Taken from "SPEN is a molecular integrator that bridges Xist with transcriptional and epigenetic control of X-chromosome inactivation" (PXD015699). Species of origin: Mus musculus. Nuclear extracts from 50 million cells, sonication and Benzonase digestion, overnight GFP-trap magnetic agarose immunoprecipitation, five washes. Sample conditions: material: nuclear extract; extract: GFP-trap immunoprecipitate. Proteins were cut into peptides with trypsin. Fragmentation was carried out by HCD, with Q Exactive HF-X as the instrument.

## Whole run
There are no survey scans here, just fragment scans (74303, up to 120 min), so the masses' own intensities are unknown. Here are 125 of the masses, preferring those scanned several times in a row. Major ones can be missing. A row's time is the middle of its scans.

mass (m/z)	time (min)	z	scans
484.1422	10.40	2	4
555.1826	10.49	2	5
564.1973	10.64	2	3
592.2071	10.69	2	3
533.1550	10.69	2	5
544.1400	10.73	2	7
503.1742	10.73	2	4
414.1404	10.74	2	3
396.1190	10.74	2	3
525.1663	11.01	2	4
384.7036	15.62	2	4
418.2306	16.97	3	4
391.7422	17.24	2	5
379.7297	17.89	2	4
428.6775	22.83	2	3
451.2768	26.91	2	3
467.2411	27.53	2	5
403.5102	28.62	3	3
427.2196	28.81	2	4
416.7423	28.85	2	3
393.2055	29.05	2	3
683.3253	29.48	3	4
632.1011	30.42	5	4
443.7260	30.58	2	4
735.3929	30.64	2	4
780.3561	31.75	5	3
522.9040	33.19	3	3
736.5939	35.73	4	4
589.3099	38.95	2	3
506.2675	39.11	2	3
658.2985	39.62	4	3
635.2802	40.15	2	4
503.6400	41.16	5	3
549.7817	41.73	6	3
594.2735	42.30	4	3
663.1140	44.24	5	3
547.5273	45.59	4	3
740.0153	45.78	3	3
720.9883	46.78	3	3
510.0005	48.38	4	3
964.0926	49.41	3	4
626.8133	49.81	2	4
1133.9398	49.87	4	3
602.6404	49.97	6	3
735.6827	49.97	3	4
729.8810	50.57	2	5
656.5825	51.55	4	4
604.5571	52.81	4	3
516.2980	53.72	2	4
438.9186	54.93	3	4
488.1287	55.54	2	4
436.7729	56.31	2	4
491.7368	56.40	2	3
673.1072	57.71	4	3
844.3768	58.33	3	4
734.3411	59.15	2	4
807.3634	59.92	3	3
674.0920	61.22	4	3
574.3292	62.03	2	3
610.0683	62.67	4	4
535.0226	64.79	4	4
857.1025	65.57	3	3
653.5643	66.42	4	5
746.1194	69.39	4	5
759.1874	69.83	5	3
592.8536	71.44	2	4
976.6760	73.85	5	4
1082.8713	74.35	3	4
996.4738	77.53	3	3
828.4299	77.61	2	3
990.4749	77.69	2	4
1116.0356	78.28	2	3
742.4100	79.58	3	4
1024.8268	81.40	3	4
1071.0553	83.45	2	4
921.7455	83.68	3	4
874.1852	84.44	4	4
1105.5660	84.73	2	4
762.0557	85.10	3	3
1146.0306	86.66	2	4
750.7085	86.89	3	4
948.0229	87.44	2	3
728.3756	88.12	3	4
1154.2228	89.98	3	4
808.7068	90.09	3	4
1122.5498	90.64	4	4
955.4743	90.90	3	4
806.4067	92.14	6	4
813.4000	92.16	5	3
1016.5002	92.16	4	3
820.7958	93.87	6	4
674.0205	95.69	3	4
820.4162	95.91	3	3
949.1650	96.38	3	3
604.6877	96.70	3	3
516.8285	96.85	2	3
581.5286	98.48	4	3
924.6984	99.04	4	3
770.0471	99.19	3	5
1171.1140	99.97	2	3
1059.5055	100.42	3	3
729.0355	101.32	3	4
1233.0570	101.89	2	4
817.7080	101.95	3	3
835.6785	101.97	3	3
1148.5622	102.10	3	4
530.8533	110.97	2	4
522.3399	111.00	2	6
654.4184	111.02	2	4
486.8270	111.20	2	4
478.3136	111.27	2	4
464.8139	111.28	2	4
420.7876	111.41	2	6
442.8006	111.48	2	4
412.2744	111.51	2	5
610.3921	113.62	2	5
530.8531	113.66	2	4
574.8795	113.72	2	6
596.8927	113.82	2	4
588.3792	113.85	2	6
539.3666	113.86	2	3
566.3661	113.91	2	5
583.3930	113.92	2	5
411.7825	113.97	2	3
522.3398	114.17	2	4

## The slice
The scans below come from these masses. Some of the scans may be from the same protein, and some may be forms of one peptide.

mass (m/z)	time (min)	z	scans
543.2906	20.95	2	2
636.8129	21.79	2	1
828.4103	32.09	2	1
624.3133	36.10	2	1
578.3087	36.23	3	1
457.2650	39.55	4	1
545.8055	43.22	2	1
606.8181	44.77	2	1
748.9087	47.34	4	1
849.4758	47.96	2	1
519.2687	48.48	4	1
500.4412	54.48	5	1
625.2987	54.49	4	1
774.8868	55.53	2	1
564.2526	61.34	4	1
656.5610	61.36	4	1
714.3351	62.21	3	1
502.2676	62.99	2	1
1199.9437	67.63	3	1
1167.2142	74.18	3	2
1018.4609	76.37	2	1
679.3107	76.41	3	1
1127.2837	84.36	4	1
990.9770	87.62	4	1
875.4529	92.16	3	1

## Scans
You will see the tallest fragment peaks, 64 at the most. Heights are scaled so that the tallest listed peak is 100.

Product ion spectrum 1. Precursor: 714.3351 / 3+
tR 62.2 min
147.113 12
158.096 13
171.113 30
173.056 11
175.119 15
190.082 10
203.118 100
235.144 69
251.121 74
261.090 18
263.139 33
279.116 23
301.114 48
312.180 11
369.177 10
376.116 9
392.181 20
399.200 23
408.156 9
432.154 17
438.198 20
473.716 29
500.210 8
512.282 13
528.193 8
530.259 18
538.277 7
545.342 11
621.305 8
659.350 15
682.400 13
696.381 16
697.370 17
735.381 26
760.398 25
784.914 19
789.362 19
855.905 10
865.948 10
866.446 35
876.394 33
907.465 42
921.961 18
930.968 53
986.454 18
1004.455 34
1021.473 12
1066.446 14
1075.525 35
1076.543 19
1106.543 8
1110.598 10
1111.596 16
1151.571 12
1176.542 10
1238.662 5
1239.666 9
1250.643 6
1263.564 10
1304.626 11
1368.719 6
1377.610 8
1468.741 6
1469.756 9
Call: VAMEDYKDNPAFTFLHDK
Match probability: 99%
Next best: none
From: SURP and G-patch domain-containing protein 1 (Sugp1, Q8CH02)
Annotation: 147.113 (y1) | 171.113 (b2) | 399.200 (y3) | 512.282 (y4) | 538.277 (y9 2+) | 659.350 (y5) | 760.398 (y6) | 855.905 (y14 2+) | 907.465 (y7) | 1021.473 (y17 2+) | 1066.446 (b9) | 1304.626 (y11)
Probably co-isolated: FMEYVTEQWELHRLEK, charge 3, m/z 713.35; its peaks: 279.116 (b2) | 408.156 (b3) | 545.342 (y4) | 682.400 (y5) | 1110.598 (y8) | 1238.662 (y9)

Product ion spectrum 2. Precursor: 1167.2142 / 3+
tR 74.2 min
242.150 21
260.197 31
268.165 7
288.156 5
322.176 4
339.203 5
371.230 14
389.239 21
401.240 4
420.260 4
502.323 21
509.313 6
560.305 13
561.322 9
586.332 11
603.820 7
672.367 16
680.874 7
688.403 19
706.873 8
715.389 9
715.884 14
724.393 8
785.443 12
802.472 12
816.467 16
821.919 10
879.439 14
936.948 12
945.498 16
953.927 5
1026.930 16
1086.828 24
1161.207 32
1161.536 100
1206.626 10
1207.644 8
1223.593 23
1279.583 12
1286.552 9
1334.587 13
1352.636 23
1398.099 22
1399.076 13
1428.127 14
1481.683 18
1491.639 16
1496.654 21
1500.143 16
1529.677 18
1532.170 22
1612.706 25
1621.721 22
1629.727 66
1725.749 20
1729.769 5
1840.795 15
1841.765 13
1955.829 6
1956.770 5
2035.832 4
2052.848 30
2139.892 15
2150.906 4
Call: QLPVAHRPSVFQSPDDDEEEDYEQWLEIK
Match probability: 99%
Next best: none
From: SURP and G-patch domain-containing protein 1 (Sugp1, Q8CH02)
Annotation: 242.150 (b2) | 260.197 (y2) | 268.165 (internal PVA) | 322.176 (b3-NH3) | 339.203 (b3) | 371.230 (y3-H2O) | 389.239 (y3) | 420.260 (b4-H2O) | 502.323 (y4) | 509.313 (b5) | 561.322 (internal PVAHR) | 672.367 (b12-NH3 2+) | 680.874 (b12 2+) | 688.403 (y5) | 715.389 (b13-H2O 2+) | 715.884 (b13-NH3 2+) | 724.393 (b13 2+) | 785.443 (b7-NH3) | 802.472 (b7) | 816.467 (y6) | 821.919 (b15-NH3 2+) | 879.439 (b16-NH3 2+) | 936.948 (b17-NH3 2+) | 945.498 (y7) | 1026.930 (y16 2+) | 1086.828 (y27 3+) | 1161.207 (prec-H2O 3+) | 1161.536 (prec-NH3 3+) | 1223.593 (y9) | 1352.636 (y10) | 1398.099 (b24-NH3 2+) | 1481.683 (y11) | 1725.749 (y13) | 1840.795 (y14) | 2035.832 (y16-NH3) | 2052.848 (y16) | 2139.892 (y17)

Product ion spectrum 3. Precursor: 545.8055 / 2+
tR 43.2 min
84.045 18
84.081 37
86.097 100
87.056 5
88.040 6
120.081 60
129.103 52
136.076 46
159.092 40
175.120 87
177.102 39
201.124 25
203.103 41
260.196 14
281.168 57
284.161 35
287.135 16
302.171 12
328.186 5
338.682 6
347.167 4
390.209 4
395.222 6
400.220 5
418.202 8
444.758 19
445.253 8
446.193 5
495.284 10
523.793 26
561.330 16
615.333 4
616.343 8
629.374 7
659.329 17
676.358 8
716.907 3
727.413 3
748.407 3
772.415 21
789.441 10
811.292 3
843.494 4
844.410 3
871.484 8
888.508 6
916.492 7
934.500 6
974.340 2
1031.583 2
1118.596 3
Call: TTVLDVMRR
Match probability: 99%
Next best: none
From: Tubulin gamma-1 chain (Tubg1, P83887) (or a close relative)
Annotation: 86.097 (immonium L/I) | 88.040 (immonium D) | 175.120 (y1) | 201.124 (internal TV) | 203.103 (b2) | 281.168 (y4 2+) | 284.161 (b3-H2O) | 302.171 (b3) | 328.186 (internal VLD) | 338.682 (y5 2+) | 395.222 (y6 2+) | 444.758 (y7 2+) | 495.284 (y8 2+) | 561.330 (y4) | 659.329 (y5-NH3) | 676.358 (y5) | 772.415 (y6-NH3) | 789.441 (y6) | 871.484 (y7-NH3) | 888.508 (y7) | 916.492 (b8)

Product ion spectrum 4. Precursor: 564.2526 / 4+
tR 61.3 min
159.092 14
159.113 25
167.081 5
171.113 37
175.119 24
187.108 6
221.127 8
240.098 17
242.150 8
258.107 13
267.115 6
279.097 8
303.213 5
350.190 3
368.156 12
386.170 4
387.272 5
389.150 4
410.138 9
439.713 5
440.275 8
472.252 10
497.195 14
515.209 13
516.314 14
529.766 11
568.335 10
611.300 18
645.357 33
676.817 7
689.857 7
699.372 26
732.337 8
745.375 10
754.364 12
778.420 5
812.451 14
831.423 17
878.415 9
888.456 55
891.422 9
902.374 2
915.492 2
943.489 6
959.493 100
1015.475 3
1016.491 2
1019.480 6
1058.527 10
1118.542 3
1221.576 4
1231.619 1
Call: EQQEMQQMYDMIMQHKR
Match probability: 99%
Next best: none
From: SURP and G-patch domain-containing protein 1 (Sugp1, Q8CH02)
Annotation: 175.119 (y1) | 240.098 (b2-H2O) | 258.107 (b2) | 303.213 (y2) | 350.190 (y5 2+) | 368.156 (b3-H2O) | 386.170 (b3) | 389.150 (internal QEM) | 410.138 (internal MYD) | 440.275 (y3) | 472.252 (y7 2+) | 497.195 (b4-H2O) | 515.209 (b4) | 529.766 (y8 2+) | 568.335 (y4) | 611.300 (y9 2+) | 676.817 (y10 2+) | 699.372 (y5) | 732.337 (y11-NH3 2+) | 812.451 (y6) | 902.374 (b7) | 943.489 (y7) | 1058.527 (y8) | 1221.576 (y9)

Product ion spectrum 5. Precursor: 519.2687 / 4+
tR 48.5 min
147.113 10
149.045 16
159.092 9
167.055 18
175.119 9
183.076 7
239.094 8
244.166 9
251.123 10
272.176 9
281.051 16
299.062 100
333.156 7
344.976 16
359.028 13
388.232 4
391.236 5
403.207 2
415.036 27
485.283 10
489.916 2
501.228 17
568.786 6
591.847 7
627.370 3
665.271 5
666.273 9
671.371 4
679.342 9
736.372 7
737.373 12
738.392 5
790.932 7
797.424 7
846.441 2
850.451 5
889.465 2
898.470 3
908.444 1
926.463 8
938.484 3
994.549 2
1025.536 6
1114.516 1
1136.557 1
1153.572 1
Call: MFSQSELEKQKDIYLSK
Match probability: 90%
Next best: none
From: S100P-binding protein (S100pbp, Q9D5K4)
Annotation: 147.113 (y1) | 251.123 (a2) | 738.392 (y6) | 790.932 (y13 2+) | 846.441 (y14-NH3 2+) | 889.465 (y15-H2O 2+) | 898.470 (y15 2+) | 994.549 (y8)

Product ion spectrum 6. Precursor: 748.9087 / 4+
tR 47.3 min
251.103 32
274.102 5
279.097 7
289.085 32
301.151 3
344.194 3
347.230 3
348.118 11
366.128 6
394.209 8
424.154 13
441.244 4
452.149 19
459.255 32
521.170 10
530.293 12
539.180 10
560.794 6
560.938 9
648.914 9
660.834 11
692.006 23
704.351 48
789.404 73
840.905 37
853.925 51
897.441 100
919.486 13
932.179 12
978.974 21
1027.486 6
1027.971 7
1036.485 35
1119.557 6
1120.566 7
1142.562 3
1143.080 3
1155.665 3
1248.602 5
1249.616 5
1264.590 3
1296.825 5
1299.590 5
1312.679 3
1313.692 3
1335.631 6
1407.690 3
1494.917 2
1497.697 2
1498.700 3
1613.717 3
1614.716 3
Call: AQTSTDSAPRAPPSMPTPSSLKKPLVLSK
Match probability: 60%
Next best: other (confidence 40%)
From: SURP and G-patch domain-containing protein 1 (Sugp1, Q8CH02), if the peptide is right
Annotation: 301.151 (b3) | 347.230 (y3) | 648.914 (y12 2+) | 897.441 (b18 2+) | 1296.825 (y12) | 1494.917 (y14) | 1498.700 (b15)

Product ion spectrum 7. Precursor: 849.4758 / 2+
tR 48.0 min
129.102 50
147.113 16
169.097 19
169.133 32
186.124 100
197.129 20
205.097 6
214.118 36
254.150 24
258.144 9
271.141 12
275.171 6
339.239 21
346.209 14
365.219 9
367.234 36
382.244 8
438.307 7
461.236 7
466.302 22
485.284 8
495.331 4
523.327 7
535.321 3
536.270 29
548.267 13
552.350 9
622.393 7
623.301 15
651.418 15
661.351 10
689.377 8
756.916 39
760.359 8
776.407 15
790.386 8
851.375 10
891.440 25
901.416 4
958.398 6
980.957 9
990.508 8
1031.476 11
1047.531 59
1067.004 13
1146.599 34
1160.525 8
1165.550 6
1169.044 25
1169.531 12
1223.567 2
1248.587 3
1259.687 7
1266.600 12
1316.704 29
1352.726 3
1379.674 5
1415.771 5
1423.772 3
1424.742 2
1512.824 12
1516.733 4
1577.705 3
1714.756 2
Call: GKPVGLVGVTELSDAQK
Match probability: 99%
Next best: none
From: SURP and G-patch domain-containing protein 1 (Sugp1, Q8CH02)
Annotation: 129.102 (y1-H2O) | 147.113 (y1) | 169.097 (b2-NH3) | 169.133 (internal PV-CO) | 186.124 (b2) | 197.129 (internal PV) | 254.150 (internal PVG) | 258.144 (y2-NH3) | 275.171 (y2) | 346.209 (y3) | 365.219 (b4-NH3) | 367.234 (internal PVGL) | 382.244 (b4) | 461.236 (y4) | 466.302 (internal PVGLV) | 523.327 (internal PVGLVG) | 535.321 (b6-NH3) | 548.267 (y5) | 552.350 (b6) | 651.418 (b7) | 661.351 (y6) | 756.916 (y15 2+) | 790.386 (y7) | 891.440 (y8) | 990.508 (y9) | 1047.531 (y10) | 1146.599 (y11) | 1259.687 (y12) | 1316.704 (y13) | 1415.771 (y14) | 1423.772 (b15) | 1512.824 (y15)

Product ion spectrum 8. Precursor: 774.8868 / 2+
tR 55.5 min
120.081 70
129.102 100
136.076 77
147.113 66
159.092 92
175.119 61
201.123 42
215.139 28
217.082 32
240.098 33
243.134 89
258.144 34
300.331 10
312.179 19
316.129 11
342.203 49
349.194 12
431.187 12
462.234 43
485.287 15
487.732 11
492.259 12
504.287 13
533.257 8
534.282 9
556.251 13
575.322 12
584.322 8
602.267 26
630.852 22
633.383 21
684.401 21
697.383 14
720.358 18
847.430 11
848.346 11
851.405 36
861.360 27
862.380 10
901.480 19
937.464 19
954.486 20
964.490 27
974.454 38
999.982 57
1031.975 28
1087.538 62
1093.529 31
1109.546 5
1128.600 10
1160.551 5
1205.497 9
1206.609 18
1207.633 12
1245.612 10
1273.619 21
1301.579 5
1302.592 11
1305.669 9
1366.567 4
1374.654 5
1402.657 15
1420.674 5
Call: RAMQDMQLLWEK
Match probability: 99%
Next best: none
From: SURP and G-patch domain-containing protein 1 (Sugp1, Q8CH02)
Annotation: 129.102 (y1-H2O) | 147.113 (y1) | 159.092 (immonium W) | 258.144 (y2-H2O) | 431.187 (b7 2+) | 462.234 (y3) | 487.732 (b8 2+) | 575.322 (y4) | 602.267 (b5) | 861.360 (b7) | 974.454 (b8) | 1087.538 (b9) | 1273.619 (b10) | 1374.654 (y11-H2O) | 1402.657 (b11)

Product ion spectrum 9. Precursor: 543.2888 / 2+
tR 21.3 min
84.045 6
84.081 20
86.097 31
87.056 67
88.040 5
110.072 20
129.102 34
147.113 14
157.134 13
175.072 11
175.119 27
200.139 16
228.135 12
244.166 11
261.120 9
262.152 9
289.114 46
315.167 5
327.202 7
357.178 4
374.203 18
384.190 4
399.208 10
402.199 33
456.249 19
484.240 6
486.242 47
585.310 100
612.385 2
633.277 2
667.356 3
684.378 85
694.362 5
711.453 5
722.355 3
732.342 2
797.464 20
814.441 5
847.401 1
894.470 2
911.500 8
Call: SSNLVVSHSR
Match probability: 99%
Next best: none
From: GATOR2 complex protein WDR59 (Wdr59, Q8C0M0)
Annotation: 86.097 (immonium L/I) | 87.056 (immonium N) | 110.072 (immonium H) | 175.072 (b2) | 175.119 (y1) | 200.139 (internal NL-CO) | 228.135 (internal NL) | 261.120 (a3) | 262.152 (y2) | 289.114 (b3) | 315.167 (internal SNL) | 327.202 (internal NLV) | 374.203 (a4) | 384.190 (b4-H2O) | 399.208 (y3) | 402.199 (b4) | 484.240 (b5-NH3) | 486.242 (y4) | 585.310 (y5) | 667.356 (y6-NH3) | 684.378 (y6) | 797.464 (y7) | 911.500 (y8)

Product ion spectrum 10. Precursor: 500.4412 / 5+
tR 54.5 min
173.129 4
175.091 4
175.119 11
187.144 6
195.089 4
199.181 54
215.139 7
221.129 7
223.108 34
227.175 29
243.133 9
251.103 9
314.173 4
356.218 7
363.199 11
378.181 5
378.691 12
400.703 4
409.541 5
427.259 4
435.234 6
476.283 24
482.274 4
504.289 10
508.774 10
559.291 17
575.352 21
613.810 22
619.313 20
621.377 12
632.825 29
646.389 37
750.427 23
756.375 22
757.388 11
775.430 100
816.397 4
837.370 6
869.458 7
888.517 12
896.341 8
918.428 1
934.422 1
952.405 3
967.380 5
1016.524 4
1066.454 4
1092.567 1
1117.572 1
Against scan 1, the neutral mass is about 357.19 Da heavier. Shared peaks include that scan's b9. Moved by the same mass: that scan's y1 to 504.289 (y4 here), y3 to 756.375 (y6 here), y4 to 869.458 (y7 here), y5 to 1016.524 (y8 here), y6 to 1117.572 (y9 here).
Call: VAMEDYKDNPAFTFLHDKNSR
Match probability: 99%
Next best: none
From: SURP and G-patch domain-containing protein 1 (Sugp1, Q8CH02)
Annotation: 175.119 (y1) | 378.691 (y6 2+) | 435.234 (y7 2+) | 504.289 (y4) | 508.774 (y8 2+) | 559.291 (y9 2+) | 619.313 (y5) | 632.825 (y10 2+) | 756.375 (y6) | 869.458 (y7) | 952.405 (b8) | 1016.524 (y8) | 1066.454 (b9) | 1117.572 (y9)
Probably co-isolated: LLEAVLTSR, charge 2, m/z 501.30; its peaks: 227.175 (b2) | 356.218 (b3) | 363.199 (y3) | 476.283 (y4) | 575.352 (y5) | 646.389 (y6) | 775.430 (y7) | 888.517 (y8)

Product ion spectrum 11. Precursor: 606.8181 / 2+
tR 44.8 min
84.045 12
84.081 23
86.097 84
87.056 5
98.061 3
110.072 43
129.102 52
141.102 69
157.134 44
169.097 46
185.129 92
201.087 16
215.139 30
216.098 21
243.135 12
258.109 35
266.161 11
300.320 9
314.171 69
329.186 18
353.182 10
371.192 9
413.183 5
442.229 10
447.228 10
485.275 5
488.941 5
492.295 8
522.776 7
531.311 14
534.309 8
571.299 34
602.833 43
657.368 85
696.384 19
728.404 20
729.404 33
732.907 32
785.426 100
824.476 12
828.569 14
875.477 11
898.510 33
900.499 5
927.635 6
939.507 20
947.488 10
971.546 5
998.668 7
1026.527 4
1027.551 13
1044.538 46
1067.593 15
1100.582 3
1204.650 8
Call: APPSMPTPSSLK
Match probability: 99%
Next best: none
From: SURP and G-patch domain-containing protein 1 (Sugp1, Q8CH02)
Annotation: 84.081 (immonium K-NH3) | 86.097 (immonium L/I) | 129.102 (y1-H2O) | 141.102 (a2) | 169.097 (b2) | 353.182 (b4) | 413.183 (internal PPSM) | 522.776 (y10 2+) | 531.311 (y5) | 571.299 (y11 2+) | 947.488 (y9) | 1026.527 (y10-H2O) | 1044.538 (y10)
Probably co-isolated: LAEIGAPIQGSR, charge 2, m/z 606.34; its peaks: 185.129 (b2) | 314.171 (b3) | 447.228 (y4) | 657.368 (y6) | 728.404 (y7) | 785.426 (y8) | 898.510 (y9) | 1027.551 (y10)

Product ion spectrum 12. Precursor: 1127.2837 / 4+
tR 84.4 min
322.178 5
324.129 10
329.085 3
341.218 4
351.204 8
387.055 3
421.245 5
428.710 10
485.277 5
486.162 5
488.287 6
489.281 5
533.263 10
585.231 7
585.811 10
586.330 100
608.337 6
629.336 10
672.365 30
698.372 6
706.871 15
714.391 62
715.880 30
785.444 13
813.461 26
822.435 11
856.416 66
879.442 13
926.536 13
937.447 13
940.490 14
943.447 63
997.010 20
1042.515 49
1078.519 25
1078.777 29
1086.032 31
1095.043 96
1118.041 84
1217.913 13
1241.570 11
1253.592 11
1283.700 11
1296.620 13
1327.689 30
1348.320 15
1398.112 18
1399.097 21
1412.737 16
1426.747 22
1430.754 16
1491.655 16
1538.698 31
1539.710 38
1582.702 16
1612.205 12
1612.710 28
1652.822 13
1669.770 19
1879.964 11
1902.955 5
Call: [-17.0265]-QLPVAHRPSVFQSPDDDEEEDYEQWLEIKVSPPEGAETR
Match probability: 90%
Next best: none
From: SURP and G-patch domain-containing protein 1 (Sugp1, Q8CH02)
Annotation: 322.178 (b3) | 421.245 (b4) | 428.710 (y8 2+) | 533.263 (y5) | 585.811 (y11 2+) | 608.337 (b11 2+) | 629.336 (b6) | 672.365 (b12 2+) | 706.871 (y13 2+) | 715.880 (b13 2+) | 785.444 (b7) | 856.416 (y8) | 879.442 (b16 2+) | 943.447 (y9) | 1042.515 (y10) | 1283.700 (y12) | 1398.112 (b24 2+) | 1412.737 (y13) | 1430.754 (b13) | 1538.698 (y26 2+) | 1612.205 (b27 2+) | 1612.710 (b27 2+ isotope)

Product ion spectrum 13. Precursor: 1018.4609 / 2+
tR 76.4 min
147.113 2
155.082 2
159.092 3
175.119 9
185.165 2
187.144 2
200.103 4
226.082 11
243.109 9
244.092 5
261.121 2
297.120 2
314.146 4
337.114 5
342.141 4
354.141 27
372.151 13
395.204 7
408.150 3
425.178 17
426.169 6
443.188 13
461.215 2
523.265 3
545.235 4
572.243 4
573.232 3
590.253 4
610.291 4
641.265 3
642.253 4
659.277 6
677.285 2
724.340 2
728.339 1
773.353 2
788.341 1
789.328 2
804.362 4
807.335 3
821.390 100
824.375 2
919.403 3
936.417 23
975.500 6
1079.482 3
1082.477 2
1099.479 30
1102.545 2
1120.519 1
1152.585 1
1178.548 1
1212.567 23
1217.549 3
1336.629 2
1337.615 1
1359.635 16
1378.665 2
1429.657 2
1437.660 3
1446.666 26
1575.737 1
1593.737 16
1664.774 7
Call: ENQAFSFLYDPNSQGYR
Match probability: 99%
Next best: none
From: SURP and G-patch domain-containing protein 1 (Sugp1, Q8CH02)
Annotation: 175.119 (y1) | 200.103 (internal QA) | 226.082 (b2-H2O) | 243.109 (internal NQ) | 244.092 (b2) | 314.146 (internal NQA) | 354.141 (b3-H2O) | 372.151 (b3) | 395.204 (y3) | 425.178 (b4-H2O) | 443.188 (b4) | 461.215 (internal NQAF) | 523.265 (y4) | 572.243 (b5-H2O) | 573.232 (b5-NH3) | 590.253 (b5) | 610.291 (y5) | 659.277 (b6-H2O) | 677.285 (b6) | 724.340 (y6) | 804.362 (y7-NH3) | 807.335 (b7-NH3) | 821.390 (y7) | 824.375 (y14-NH3 2+) | 919.403 (y8-NH3) | 936.417 (y8) | 1099.479 (y9) | 1212.567 (y10) | 1359.635 (y11) | 1446.666 (y12) | 1575.737 (y13-H2O) | 1593.737 (y13) | 1664.774 (y14)

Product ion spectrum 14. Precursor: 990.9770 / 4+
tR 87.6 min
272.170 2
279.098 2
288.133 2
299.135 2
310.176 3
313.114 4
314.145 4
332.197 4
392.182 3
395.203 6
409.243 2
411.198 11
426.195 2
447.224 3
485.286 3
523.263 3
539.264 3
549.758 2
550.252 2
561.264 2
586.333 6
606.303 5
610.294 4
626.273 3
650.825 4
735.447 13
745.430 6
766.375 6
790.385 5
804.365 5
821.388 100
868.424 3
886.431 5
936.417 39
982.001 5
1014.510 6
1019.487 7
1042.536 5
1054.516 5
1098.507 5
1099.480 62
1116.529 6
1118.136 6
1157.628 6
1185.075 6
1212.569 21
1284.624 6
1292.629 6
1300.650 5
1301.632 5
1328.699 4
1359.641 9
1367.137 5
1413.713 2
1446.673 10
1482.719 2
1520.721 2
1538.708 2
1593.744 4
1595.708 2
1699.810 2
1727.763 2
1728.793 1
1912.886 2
Against scan 13, the neutral mass is about 1924.97 Da heavier. Shared peaks include scan 13's y5, y7, y8, y9, y10, y11, y12 and y13.
Call: FIADGGPEVETIALQNNRENQAFSFLYDPNSQGYR
Match probability: 99%
Next best: none
From: SURP and G-patch domain-containing protein 1 (Sugp1, Q8CH02)
Annotation: 279.098 (internal YD) | 299.135 (internal PNS) | 314.145 (internal NQA) | 332.197 (b3) | 392.182 (internal LYD) | 395.203 (y3) | 411.198 (y7 2+) | 447.224 (b4) | 523.263 (y4) | 550.252 (y9 2+) | 561.264 (b6) | 610.294 (y5) | 804.365 (y7-NH3) | 821.388 (y7) | 868.424 (b9-H2O) | 886.431 (b9) | 936.417 (y8) | 1019.487 (b19-NH3 2+) | 1098.507 (b11-H2O) | 1099.480 (y9) | 1116.529 (b11) | 1212.569 (y10) | 1292.629 (b24-H2O 2+) | 1300.650 (b13) | 1301.632 (b24 2+) | 1359.641 (y11) | 1413.713 (b14) | 1446.673 (y12) | 1593.744 (y13)

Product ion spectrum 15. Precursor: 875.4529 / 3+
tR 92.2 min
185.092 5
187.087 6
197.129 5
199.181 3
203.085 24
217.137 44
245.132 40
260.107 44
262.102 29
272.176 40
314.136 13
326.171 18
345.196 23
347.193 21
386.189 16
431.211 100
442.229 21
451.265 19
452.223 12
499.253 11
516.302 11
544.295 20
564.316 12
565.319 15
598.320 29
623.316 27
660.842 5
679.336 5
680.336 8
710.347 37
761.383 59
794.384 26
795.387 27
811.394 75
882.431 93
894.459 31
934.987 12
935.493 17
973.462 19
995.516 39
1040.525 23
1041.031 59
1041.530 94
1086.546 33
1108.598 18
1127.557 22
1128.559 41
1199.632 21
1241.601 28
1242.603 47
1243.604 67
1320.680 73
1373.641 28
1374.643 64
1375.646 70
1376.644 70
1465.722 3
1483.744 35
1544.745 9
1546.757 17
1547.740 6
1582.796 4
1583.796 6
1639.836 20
Call: LMWIPDTKGVYPDLLATSGDYLR
Match probability: 99%
Next best: none
From: DDB1- and CUL4-associated factor 7 (Dcaf7, P61963)
Annotation: 217.137 (a2) | 245.132 (b2) | 314.136 (internal PDT) | 326.171 (internal IPD) | 431.211 (b3) | 442.229 (internal PDTK) | 451.265 (y3) | 499.253 (internal PDTKG) | 516.302 (a4) | 544.295 (b4) | 598.320 (internal PDTKGV) | 623.316 (y5) | 660.842 (y12 2+) | 710.347 (y6) | 811.394 (y7) | 882.431 (y8) | 934.987 (y17 2+) | 935.493 (y17 2+ isotope) | 995.516 (y9) | 1041.031 (y19 2+) | 1041.530 (y19 2+ isotope) | 1108.598 (y10) | 1320.680 (y12) | 1465.722 (y13-H2O) | 1483.744 (y13) | 1639.836 (y15)

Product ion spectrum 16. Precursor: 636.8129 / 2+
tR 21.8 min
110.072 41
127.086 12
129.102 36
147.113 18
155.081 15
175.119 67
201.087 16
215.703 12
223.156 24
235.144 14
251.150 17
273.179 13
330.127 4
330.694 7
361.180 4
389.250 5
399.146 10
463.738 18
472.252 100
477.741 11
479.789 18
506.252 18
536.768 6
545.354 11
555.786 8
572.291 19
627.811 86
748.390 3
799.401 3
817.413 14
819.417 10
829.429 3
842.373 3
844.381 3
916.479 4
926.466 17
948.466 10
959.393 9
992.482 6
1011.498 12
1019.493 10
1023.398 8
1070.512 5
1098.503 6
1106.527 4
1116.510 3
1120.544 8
Call: EAEPGEDRTIR
Match probability: 99%
Next best: none
From: N-alpha-acetyltransferase 30 (Naa30, Q8CES0)
Annotation: 127.086 (internal PG-CO) | 155.081 (internal PG) | 175.119 (y1) | 201.087 (b2) | 330.127 (b3) | 330.694 (y5 2+) | 389.250 (y3) | 463.738 (y8-NH3 2+) | 472.252 (y8 2+) | 536.768 (y9 2+) | 545.354 (y4) | 572.291 (y10 2+) | 627.811 (prec-H2O 2+) | 926.466 (y8-NH3) | 1070.512 (a10) | 1098.503 (b10)

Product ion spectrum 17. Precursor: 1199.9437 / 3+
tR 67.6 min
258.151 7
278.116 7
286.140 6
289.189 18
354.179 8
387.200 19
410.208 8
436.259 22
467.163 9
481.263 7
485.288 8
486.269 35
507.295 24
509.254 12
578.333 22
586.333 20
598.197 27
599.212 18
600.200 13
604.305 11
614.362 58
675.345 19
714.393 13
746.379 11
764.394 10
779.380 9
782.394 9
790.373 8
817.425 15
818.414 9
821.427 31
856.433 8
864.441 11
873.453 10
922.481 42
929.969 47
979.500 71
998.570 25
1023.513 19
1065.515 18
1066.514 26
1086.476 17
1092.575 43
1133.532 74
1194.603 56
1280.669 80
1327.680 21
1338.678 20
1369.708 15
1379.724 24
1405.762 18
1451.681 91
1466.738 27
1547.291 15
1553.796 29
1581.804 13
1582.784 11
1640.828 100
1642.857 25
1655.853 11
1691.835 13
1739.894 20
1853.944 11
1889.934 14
Call: RTEVKPSTVISGNSSSNNVSSSVTSGLTGWAAFAAK
Match probability: 99%
Next best: none
From: Integrator complex subunit 12 (Ints12, Q9D168)
Annotation: 258.151 (b2) | 286.140 (internal PST) | 289.189 (y3) | 387.200 (b3) | 436.259 (y4) | 486.269 (b4) | 507.295 (y5) | 578.333 (y6) | 614.362 (b5) | 821.427 (y8) | 864.441 (b17-NH3 2+) | 922.481 (y9) | 929.969 (b18 2+) | 979.500 (b19 2+) | 998.570 (b9) | 1066.514 (b21 2+) | 1092.575 (y11) | 1280.669 (y13) | 1338.678 (b27 2+) | 1379.724 (y14) | 1553.796 (y16) | 1581.804 (b32 2+) | 1640.828 (y17) | 1739.894 (y18) | 1853.944 (y19)

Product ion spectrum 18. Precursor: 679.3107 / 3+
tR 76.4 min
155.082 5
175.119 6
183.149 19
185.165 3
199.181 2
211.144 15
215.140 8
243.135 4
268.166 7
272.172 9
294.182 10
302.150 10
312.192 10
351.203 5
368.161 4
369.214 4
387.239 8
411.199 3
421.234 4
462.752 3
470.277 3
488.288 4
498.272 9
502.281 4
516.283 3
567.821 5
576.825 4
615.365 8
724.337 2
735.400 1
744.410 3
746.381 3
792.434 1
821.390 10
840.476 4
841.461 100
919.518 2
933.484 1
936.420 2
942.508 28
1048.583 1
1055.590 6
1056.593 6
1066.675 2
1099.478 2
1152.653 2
The same neutral mass as scan 13, in a different charge state and at about the same time. Recurring here: scan 13's y1, y6, y7, y8 and y9.
Call: ENQAFSFLYDPNSQGYR
Match probability: 90%
Next best: none
From: SURP and G-patch domain-containing protein 1 (Sugp1, Q8CH02)
Annotation: 175.119 (y1) | 411.199 (y7 2+) | 724.337 (y6) | 821.390 (y7) | 936.420 (y8) | 1099.478 (y9)

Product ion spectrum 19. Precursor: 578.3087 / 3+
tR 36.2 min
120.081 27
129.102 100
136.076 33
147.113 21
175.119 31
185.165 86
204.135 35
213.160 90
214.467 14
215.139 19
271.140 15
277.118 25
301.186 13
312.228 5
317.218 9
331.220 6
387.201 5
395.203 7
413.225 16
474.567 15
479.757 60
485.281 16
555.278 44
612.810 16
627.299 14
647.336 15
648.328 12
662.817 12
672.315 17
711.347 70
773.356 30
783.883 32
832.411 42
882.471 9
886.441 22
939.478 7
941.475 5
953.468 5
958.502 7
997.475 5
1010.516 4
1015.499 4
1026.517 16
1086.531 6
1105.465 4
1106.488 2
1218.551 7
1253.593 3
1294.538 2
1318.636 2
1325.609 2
Call: unknown

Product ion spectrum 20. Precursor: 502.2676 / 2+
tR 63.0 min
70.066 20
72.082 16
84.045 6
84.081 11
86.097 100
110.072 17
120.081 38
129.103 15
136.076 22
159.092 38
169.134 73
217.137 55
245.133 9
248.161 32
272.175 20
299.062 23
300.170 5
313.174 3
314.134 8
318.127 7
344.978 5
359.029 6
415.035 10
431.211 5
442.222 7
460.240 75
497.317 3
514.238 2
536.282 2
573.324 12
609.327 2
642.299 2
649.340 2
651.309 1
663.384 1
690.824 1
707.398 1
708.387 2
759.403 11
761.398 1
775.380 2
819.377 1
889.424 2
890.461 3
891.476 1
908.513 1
Call: LMWIPDTK
Match probability: 99%
Next best: none
From: DDB1- and CUL4-associated factor 7 (Dcaf7, P61963)
Annotation: 70.066 (immonium P) | 84.081 (immonium K-NH3) | 86.097 (immonium L/I) | 129.103 (y1-H2O) | 159.092 (immonium W) | 217.137 (a2) | 245.133 (b2) | 248.161 (y2) | 272.175 (internal WI-CO) | 300.170 (internal WI) | 314.134 (internal PDT) | 318.127 (internal MW) | 431.211 (b3) | 460.240 (y4) | 573.324 (y5) | 759.403 (y6)

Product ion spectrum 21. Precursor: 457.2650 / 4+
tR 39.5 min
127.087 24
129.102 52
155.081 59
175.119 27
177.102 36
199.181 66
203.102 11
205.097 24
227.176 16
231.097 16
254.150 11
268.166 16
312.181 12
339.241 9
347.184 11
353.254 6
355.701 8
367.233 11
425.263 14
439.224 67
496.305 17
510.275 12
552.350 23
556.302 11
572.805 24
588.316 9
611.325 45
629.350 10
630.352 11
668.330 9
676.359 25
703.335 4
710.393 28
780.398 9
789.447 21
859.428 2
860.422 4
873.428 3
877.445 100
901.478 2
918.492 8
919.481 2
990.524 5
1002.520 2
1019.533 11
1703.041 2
Against scan 7, this peptide measures about 128.09 Da heavier. Shared peaks include scan 7's b6. Shifted by that mass: that scan's y5 to 676.359 (y6 here), y6 to 789.447 (y7 here), y7 to 918.492 (y8 here), y8 to 1019.533 (y9 here).
Call: GKPVGLVGVTELSDAQKK
Match probability: 90%
Next best: none
From: SURP and G-patch domain-containing protein 1 (Sugp1, Q8CH02)
Annotation: 129.102 (y1-H2O) | 268.166 (b6-NH3 2+) | 510.275 (y9 2+) | 552.350 (b6) | 588.316 (y11 2+) | 629.350 (y12-NH3 2+) | 676.359 (y6) | 789.447 (y7) | 901.478 (y8-NH3) | 918.492 (y8) | 1002.520 (y9-NH3) | 1019.533 (y9)
Probably co-isolated: ILGPIPSHMIHR, charge 3, m/z 457.60; its peaks: 175.119 (y1) | 227.176 (b2) | 312.181 (y2) | 425.263 (y3) | 556.302 (y4) | 780.398 (y6) | 877.445 (y7) | 990.524 (y8)

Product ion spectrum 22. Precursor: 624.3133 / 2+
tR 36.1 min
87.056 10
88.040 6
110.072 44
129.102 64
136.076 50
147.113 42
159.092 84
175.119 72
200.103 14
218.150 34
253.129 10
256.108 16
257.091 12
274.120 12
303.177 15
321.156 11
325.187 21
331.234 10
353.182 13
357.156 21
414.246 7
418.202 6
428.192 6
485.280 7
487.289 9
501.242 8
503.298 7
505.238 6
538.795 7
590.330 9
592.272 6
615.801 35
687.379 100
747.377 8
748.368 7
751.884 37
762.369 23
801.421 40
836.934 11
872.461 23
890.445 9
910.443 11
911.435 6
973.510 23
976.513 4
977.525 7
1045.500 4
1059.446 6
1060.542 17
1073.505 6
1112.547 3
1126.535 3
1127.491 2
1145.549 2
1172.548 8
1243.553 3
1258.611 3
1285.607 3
Call: WSTANPSTVAGR at M+1
Match probability: 90%
Next best: none
From: CLIP-associating protein 2 (Clasp2, Q8BRT1)
Annotation: 87.056 (immonium N) | 159.092 (immonium W) | 175.119 (y1) | 256.108 (b2-H2O) | 274.120 (b2) | 303.177 (y3) | 357.156 (b3-H2O) | 428.192 (b4-H2O) | 485.280 (y5-H2O) | 503.298 (y5) | 590.330 (y6) | 687.379 (y7) | 801.421 (y8) | 872.461 (y9) | 973.510 (y10) | 1060.542 (y11)
Probably co-isolated: NSREFLYYR, charge 2, m/z 624.31; its peaks: 747.377 (b6) | 890.445 (y6) | 910.443 (b7) | 1073.505 (b8)

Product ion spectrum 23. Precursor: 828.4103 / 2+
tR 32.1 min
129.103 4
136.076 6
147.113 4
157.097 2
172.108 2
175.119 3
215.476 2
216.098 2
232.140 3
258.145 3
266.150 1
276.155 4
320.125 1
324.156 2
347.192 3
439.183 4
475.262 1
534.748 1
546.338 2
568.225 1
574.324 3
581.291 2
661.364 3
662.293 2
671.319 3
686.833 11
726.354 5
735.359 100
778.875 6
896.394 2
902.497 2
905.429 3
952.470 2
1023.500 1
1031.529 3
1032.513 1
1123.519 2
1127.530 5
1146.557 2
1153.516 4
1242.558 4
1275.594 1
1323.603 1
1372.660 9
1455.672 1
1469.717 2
Call: VSPPEDEEAKNLAEK
Match probability: 99%
Next best: none
From: SURP and G-patch domain-containing protein 1 (Sugp1, Q8CH02)
Annotation: 129.103 (y1-H2O) | 147.113 (y1) | 258.145 (y2-H2O) | 266.150 (b3-H2O) | 276.155 (y2) | 324.156 (internal PPE) | 347.192 (y3) | 439.183 (internal PPED) | 568.225 (internal PPEDE) | 574.324 (y5) | 686.833 (y12 2+) | 726.354 (y13-H2O 2+) | 735.359 (y13 2+) | 778.875 (y14 2+) | 902.497 (y8) | 1031.529 (y9) | 1146.557 (y10) | 1372.660 (y12) | 1469.717 (y13)

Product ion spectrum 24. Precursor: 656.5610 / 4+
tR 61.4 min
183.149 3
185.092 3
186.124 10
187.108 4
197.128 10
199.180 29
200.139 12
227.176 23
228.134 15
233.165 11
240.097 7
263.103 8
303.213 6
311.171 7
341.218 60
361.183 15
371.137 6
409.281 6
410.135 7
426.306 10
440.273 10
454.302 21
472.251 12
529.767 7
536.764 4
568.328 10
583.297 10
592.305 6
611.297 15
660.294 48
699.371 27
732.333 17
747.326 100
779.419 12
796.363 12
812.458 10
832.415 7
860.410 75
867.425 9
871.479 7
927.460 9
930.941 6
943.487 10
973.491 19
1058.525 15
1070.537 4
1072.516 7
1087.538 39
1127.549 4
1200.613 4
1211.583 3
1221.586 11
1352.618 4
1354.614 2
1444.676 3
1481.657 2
Relative to scan 4, the neutral mass is about 369.23 Da heavier. Recurring here: scan 4's y5, y6, y7, y7 2+, y8, y8 2+, y9 and y9 2+.
Call: QLKEQQEMQQMYDMIMQHKR
Match probability: 90%
Next best: none
From: SURP and G-patch domain-containing protein 1 (Sugp1, Q8CH02)
Annotation: 303.213 (y2) | 410.135 (internal MYD) | 440.273 (y3) | 472.251 (y7 2+) | 529.767 (y8 2+) | 568.328 (y4) | 611.297 (y9 2+) | 699.371 (y5) | 732.333 (y11-NH3 2+) | 796.363 (y12-NH3 2+) | 812.458 (y6) | 867.425 (b7-NH3) | 943.487 (y7) | 1058.525 (y8) | 1221.586 (y9) | 1352.618 (y10)
Probably co-isolated: ILNLLSPSDGER, charge 2, m/z 657.36; its peaks: 227.176 (b2) | 341.218 (b3) | 361.183 (y3) | 454.302 (b4) | 660.294 (y6) | 747.326 (y7) | 860.410 (y8) | 973.491 (y9) | 1087.538 (y10)

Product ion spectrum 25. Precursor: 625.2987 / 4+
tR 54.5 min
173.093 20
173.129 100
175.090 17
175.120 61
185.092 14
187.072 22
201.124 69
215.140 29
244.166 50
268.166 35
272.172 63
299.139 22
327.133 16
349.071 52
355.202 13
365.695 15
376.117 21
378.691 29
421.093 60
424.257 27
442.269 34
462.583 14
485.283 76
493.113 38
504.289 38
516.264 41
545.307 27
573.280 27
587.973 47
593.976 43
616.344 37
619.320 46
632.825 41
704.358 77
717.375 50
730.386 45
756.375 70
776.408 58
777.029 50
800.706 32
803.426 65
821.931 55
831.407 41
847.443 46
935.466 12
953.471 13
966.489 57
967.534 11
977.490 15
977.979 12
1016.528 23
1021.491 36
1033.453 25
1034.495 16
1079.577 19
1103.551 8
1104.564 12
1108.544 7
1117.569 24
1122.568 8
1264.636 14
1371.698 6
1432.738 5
The same neutral mass as scan 10, at another charge and at about the same time. Shared peaks include scan 10's y1, y4, y5, y6, y6 2+, y8, y9 and y10 2+.
Call: VAMEDYKDNPAFTFLHDKNSR
Match probability: 99%
Next best: none
From: SURP and G-patch domain-containing protein 1 (Sugp1, Q8CH02)
Annotation: 175.120 (y1) | 327.133 (internal DNP) | 376.117 (internal MED) | 378.691 (y6 2+) | 504.289 (y4) | 516.264 (y13 3+) | 619.320 (y5) | 632.825 (y10 2+) | 756.375 (y6) | 831.407 (y14 2+) | 1016.528 (y8) | 1034.495 (y17 2+) | 1117.569 (y9) | 1264.636 (y10) | 1432.738 (y12)

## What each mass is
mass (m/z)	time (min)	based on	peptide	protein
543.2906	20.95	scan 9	SSNLVVSHSR	Wdr59
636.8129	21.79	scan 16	EAEPGEDRTIR	Naa30
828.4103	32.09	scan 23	VSPPEDEEAKNLAEK	Sugp1
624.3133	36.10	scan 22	WSTANPSTVAGR at M+1	Clasp2
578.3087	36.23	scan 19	no label	-
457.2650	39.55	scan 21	GKPVGLVGVTELSDAQKK	Sugp1
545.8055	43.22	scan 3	TTVLDVMRR	Tubg1 (or a close relative)
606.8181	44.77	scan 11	APPSMPTPSSLK	Sugp1
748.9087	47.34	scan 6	AQTSTDSAPRAPPSMPTPSSLKKPLVLSK (uncertain)	Sugp1, if the peptide is right
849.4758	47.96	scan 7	GKPVGLVGVTELSDAQK	Sugp1
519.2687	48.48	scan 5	MFSQSELEKQKDIYLSK	S100pbp
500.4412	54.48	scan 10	VAMEDYKDNPAFTFLHDKNSR	Sugp1
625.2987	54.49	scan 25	VAMEDYKDNPAFTFLHDKNSR	Sugp1
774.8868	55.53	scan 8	RAMQDMQLLWEK	Sugp1
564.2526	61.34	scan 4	EQQEMQQMYDMIMQHKR	Sugp1
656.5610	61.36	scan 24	QLKEQQEMQQMYDMIMQHKR	Sugp1
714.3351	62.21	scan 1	VAMEDYKDNPAFTFLHDK	Sugp1
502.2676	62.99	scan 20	LMWIPDTK	Dcaf7
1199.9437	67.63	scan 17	RTEVKPSTVISGNSSSNNVSSSVTSGLTGWAAFAAK	Ints12
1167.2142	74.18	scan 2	QLPVAHRPSVFQSPDDDEEEDYEQWLEIK	Sugp1
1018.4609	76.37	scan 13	ENQAFSFLYDPNSQGYR	Sugp1
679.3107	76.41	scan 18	ENQAFSFLYDPNSQGYR	Sugp1
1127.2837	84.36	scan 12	[-17.0265]-QLPVAHRPSVFQSPDDDEEEDYEQWLEIKVSPPEGAETR	Sugp1
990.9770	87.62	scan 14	FIADGGPEVETIALQNNRENQAFSFLYDPNSQGYR	Sugp1
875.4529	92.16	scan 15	LMWIPDTKGVYPDLLATSGDYLR	Dcaf7

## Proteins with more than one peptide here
- Scans 1, 2, 4, 7, 8, 10, 11, 12, 13, 14, 18, 21, 23, 24 and 25: 13 peptides of SURP and G-patch domain-containing protein 1 (Sugp1, Q8CH02). These scans cover residues 108-119, 147-185, 205-225, 251-265, 269-303 and 424-472 of its 643 residues. Scan 6 may belong here too.
- Scans 15 and 20: 2 peptides of DDB1- and CUL4-associated factor 7 (Dcaf7, P61963). These scans cover residues 74-96 of its 342 residues.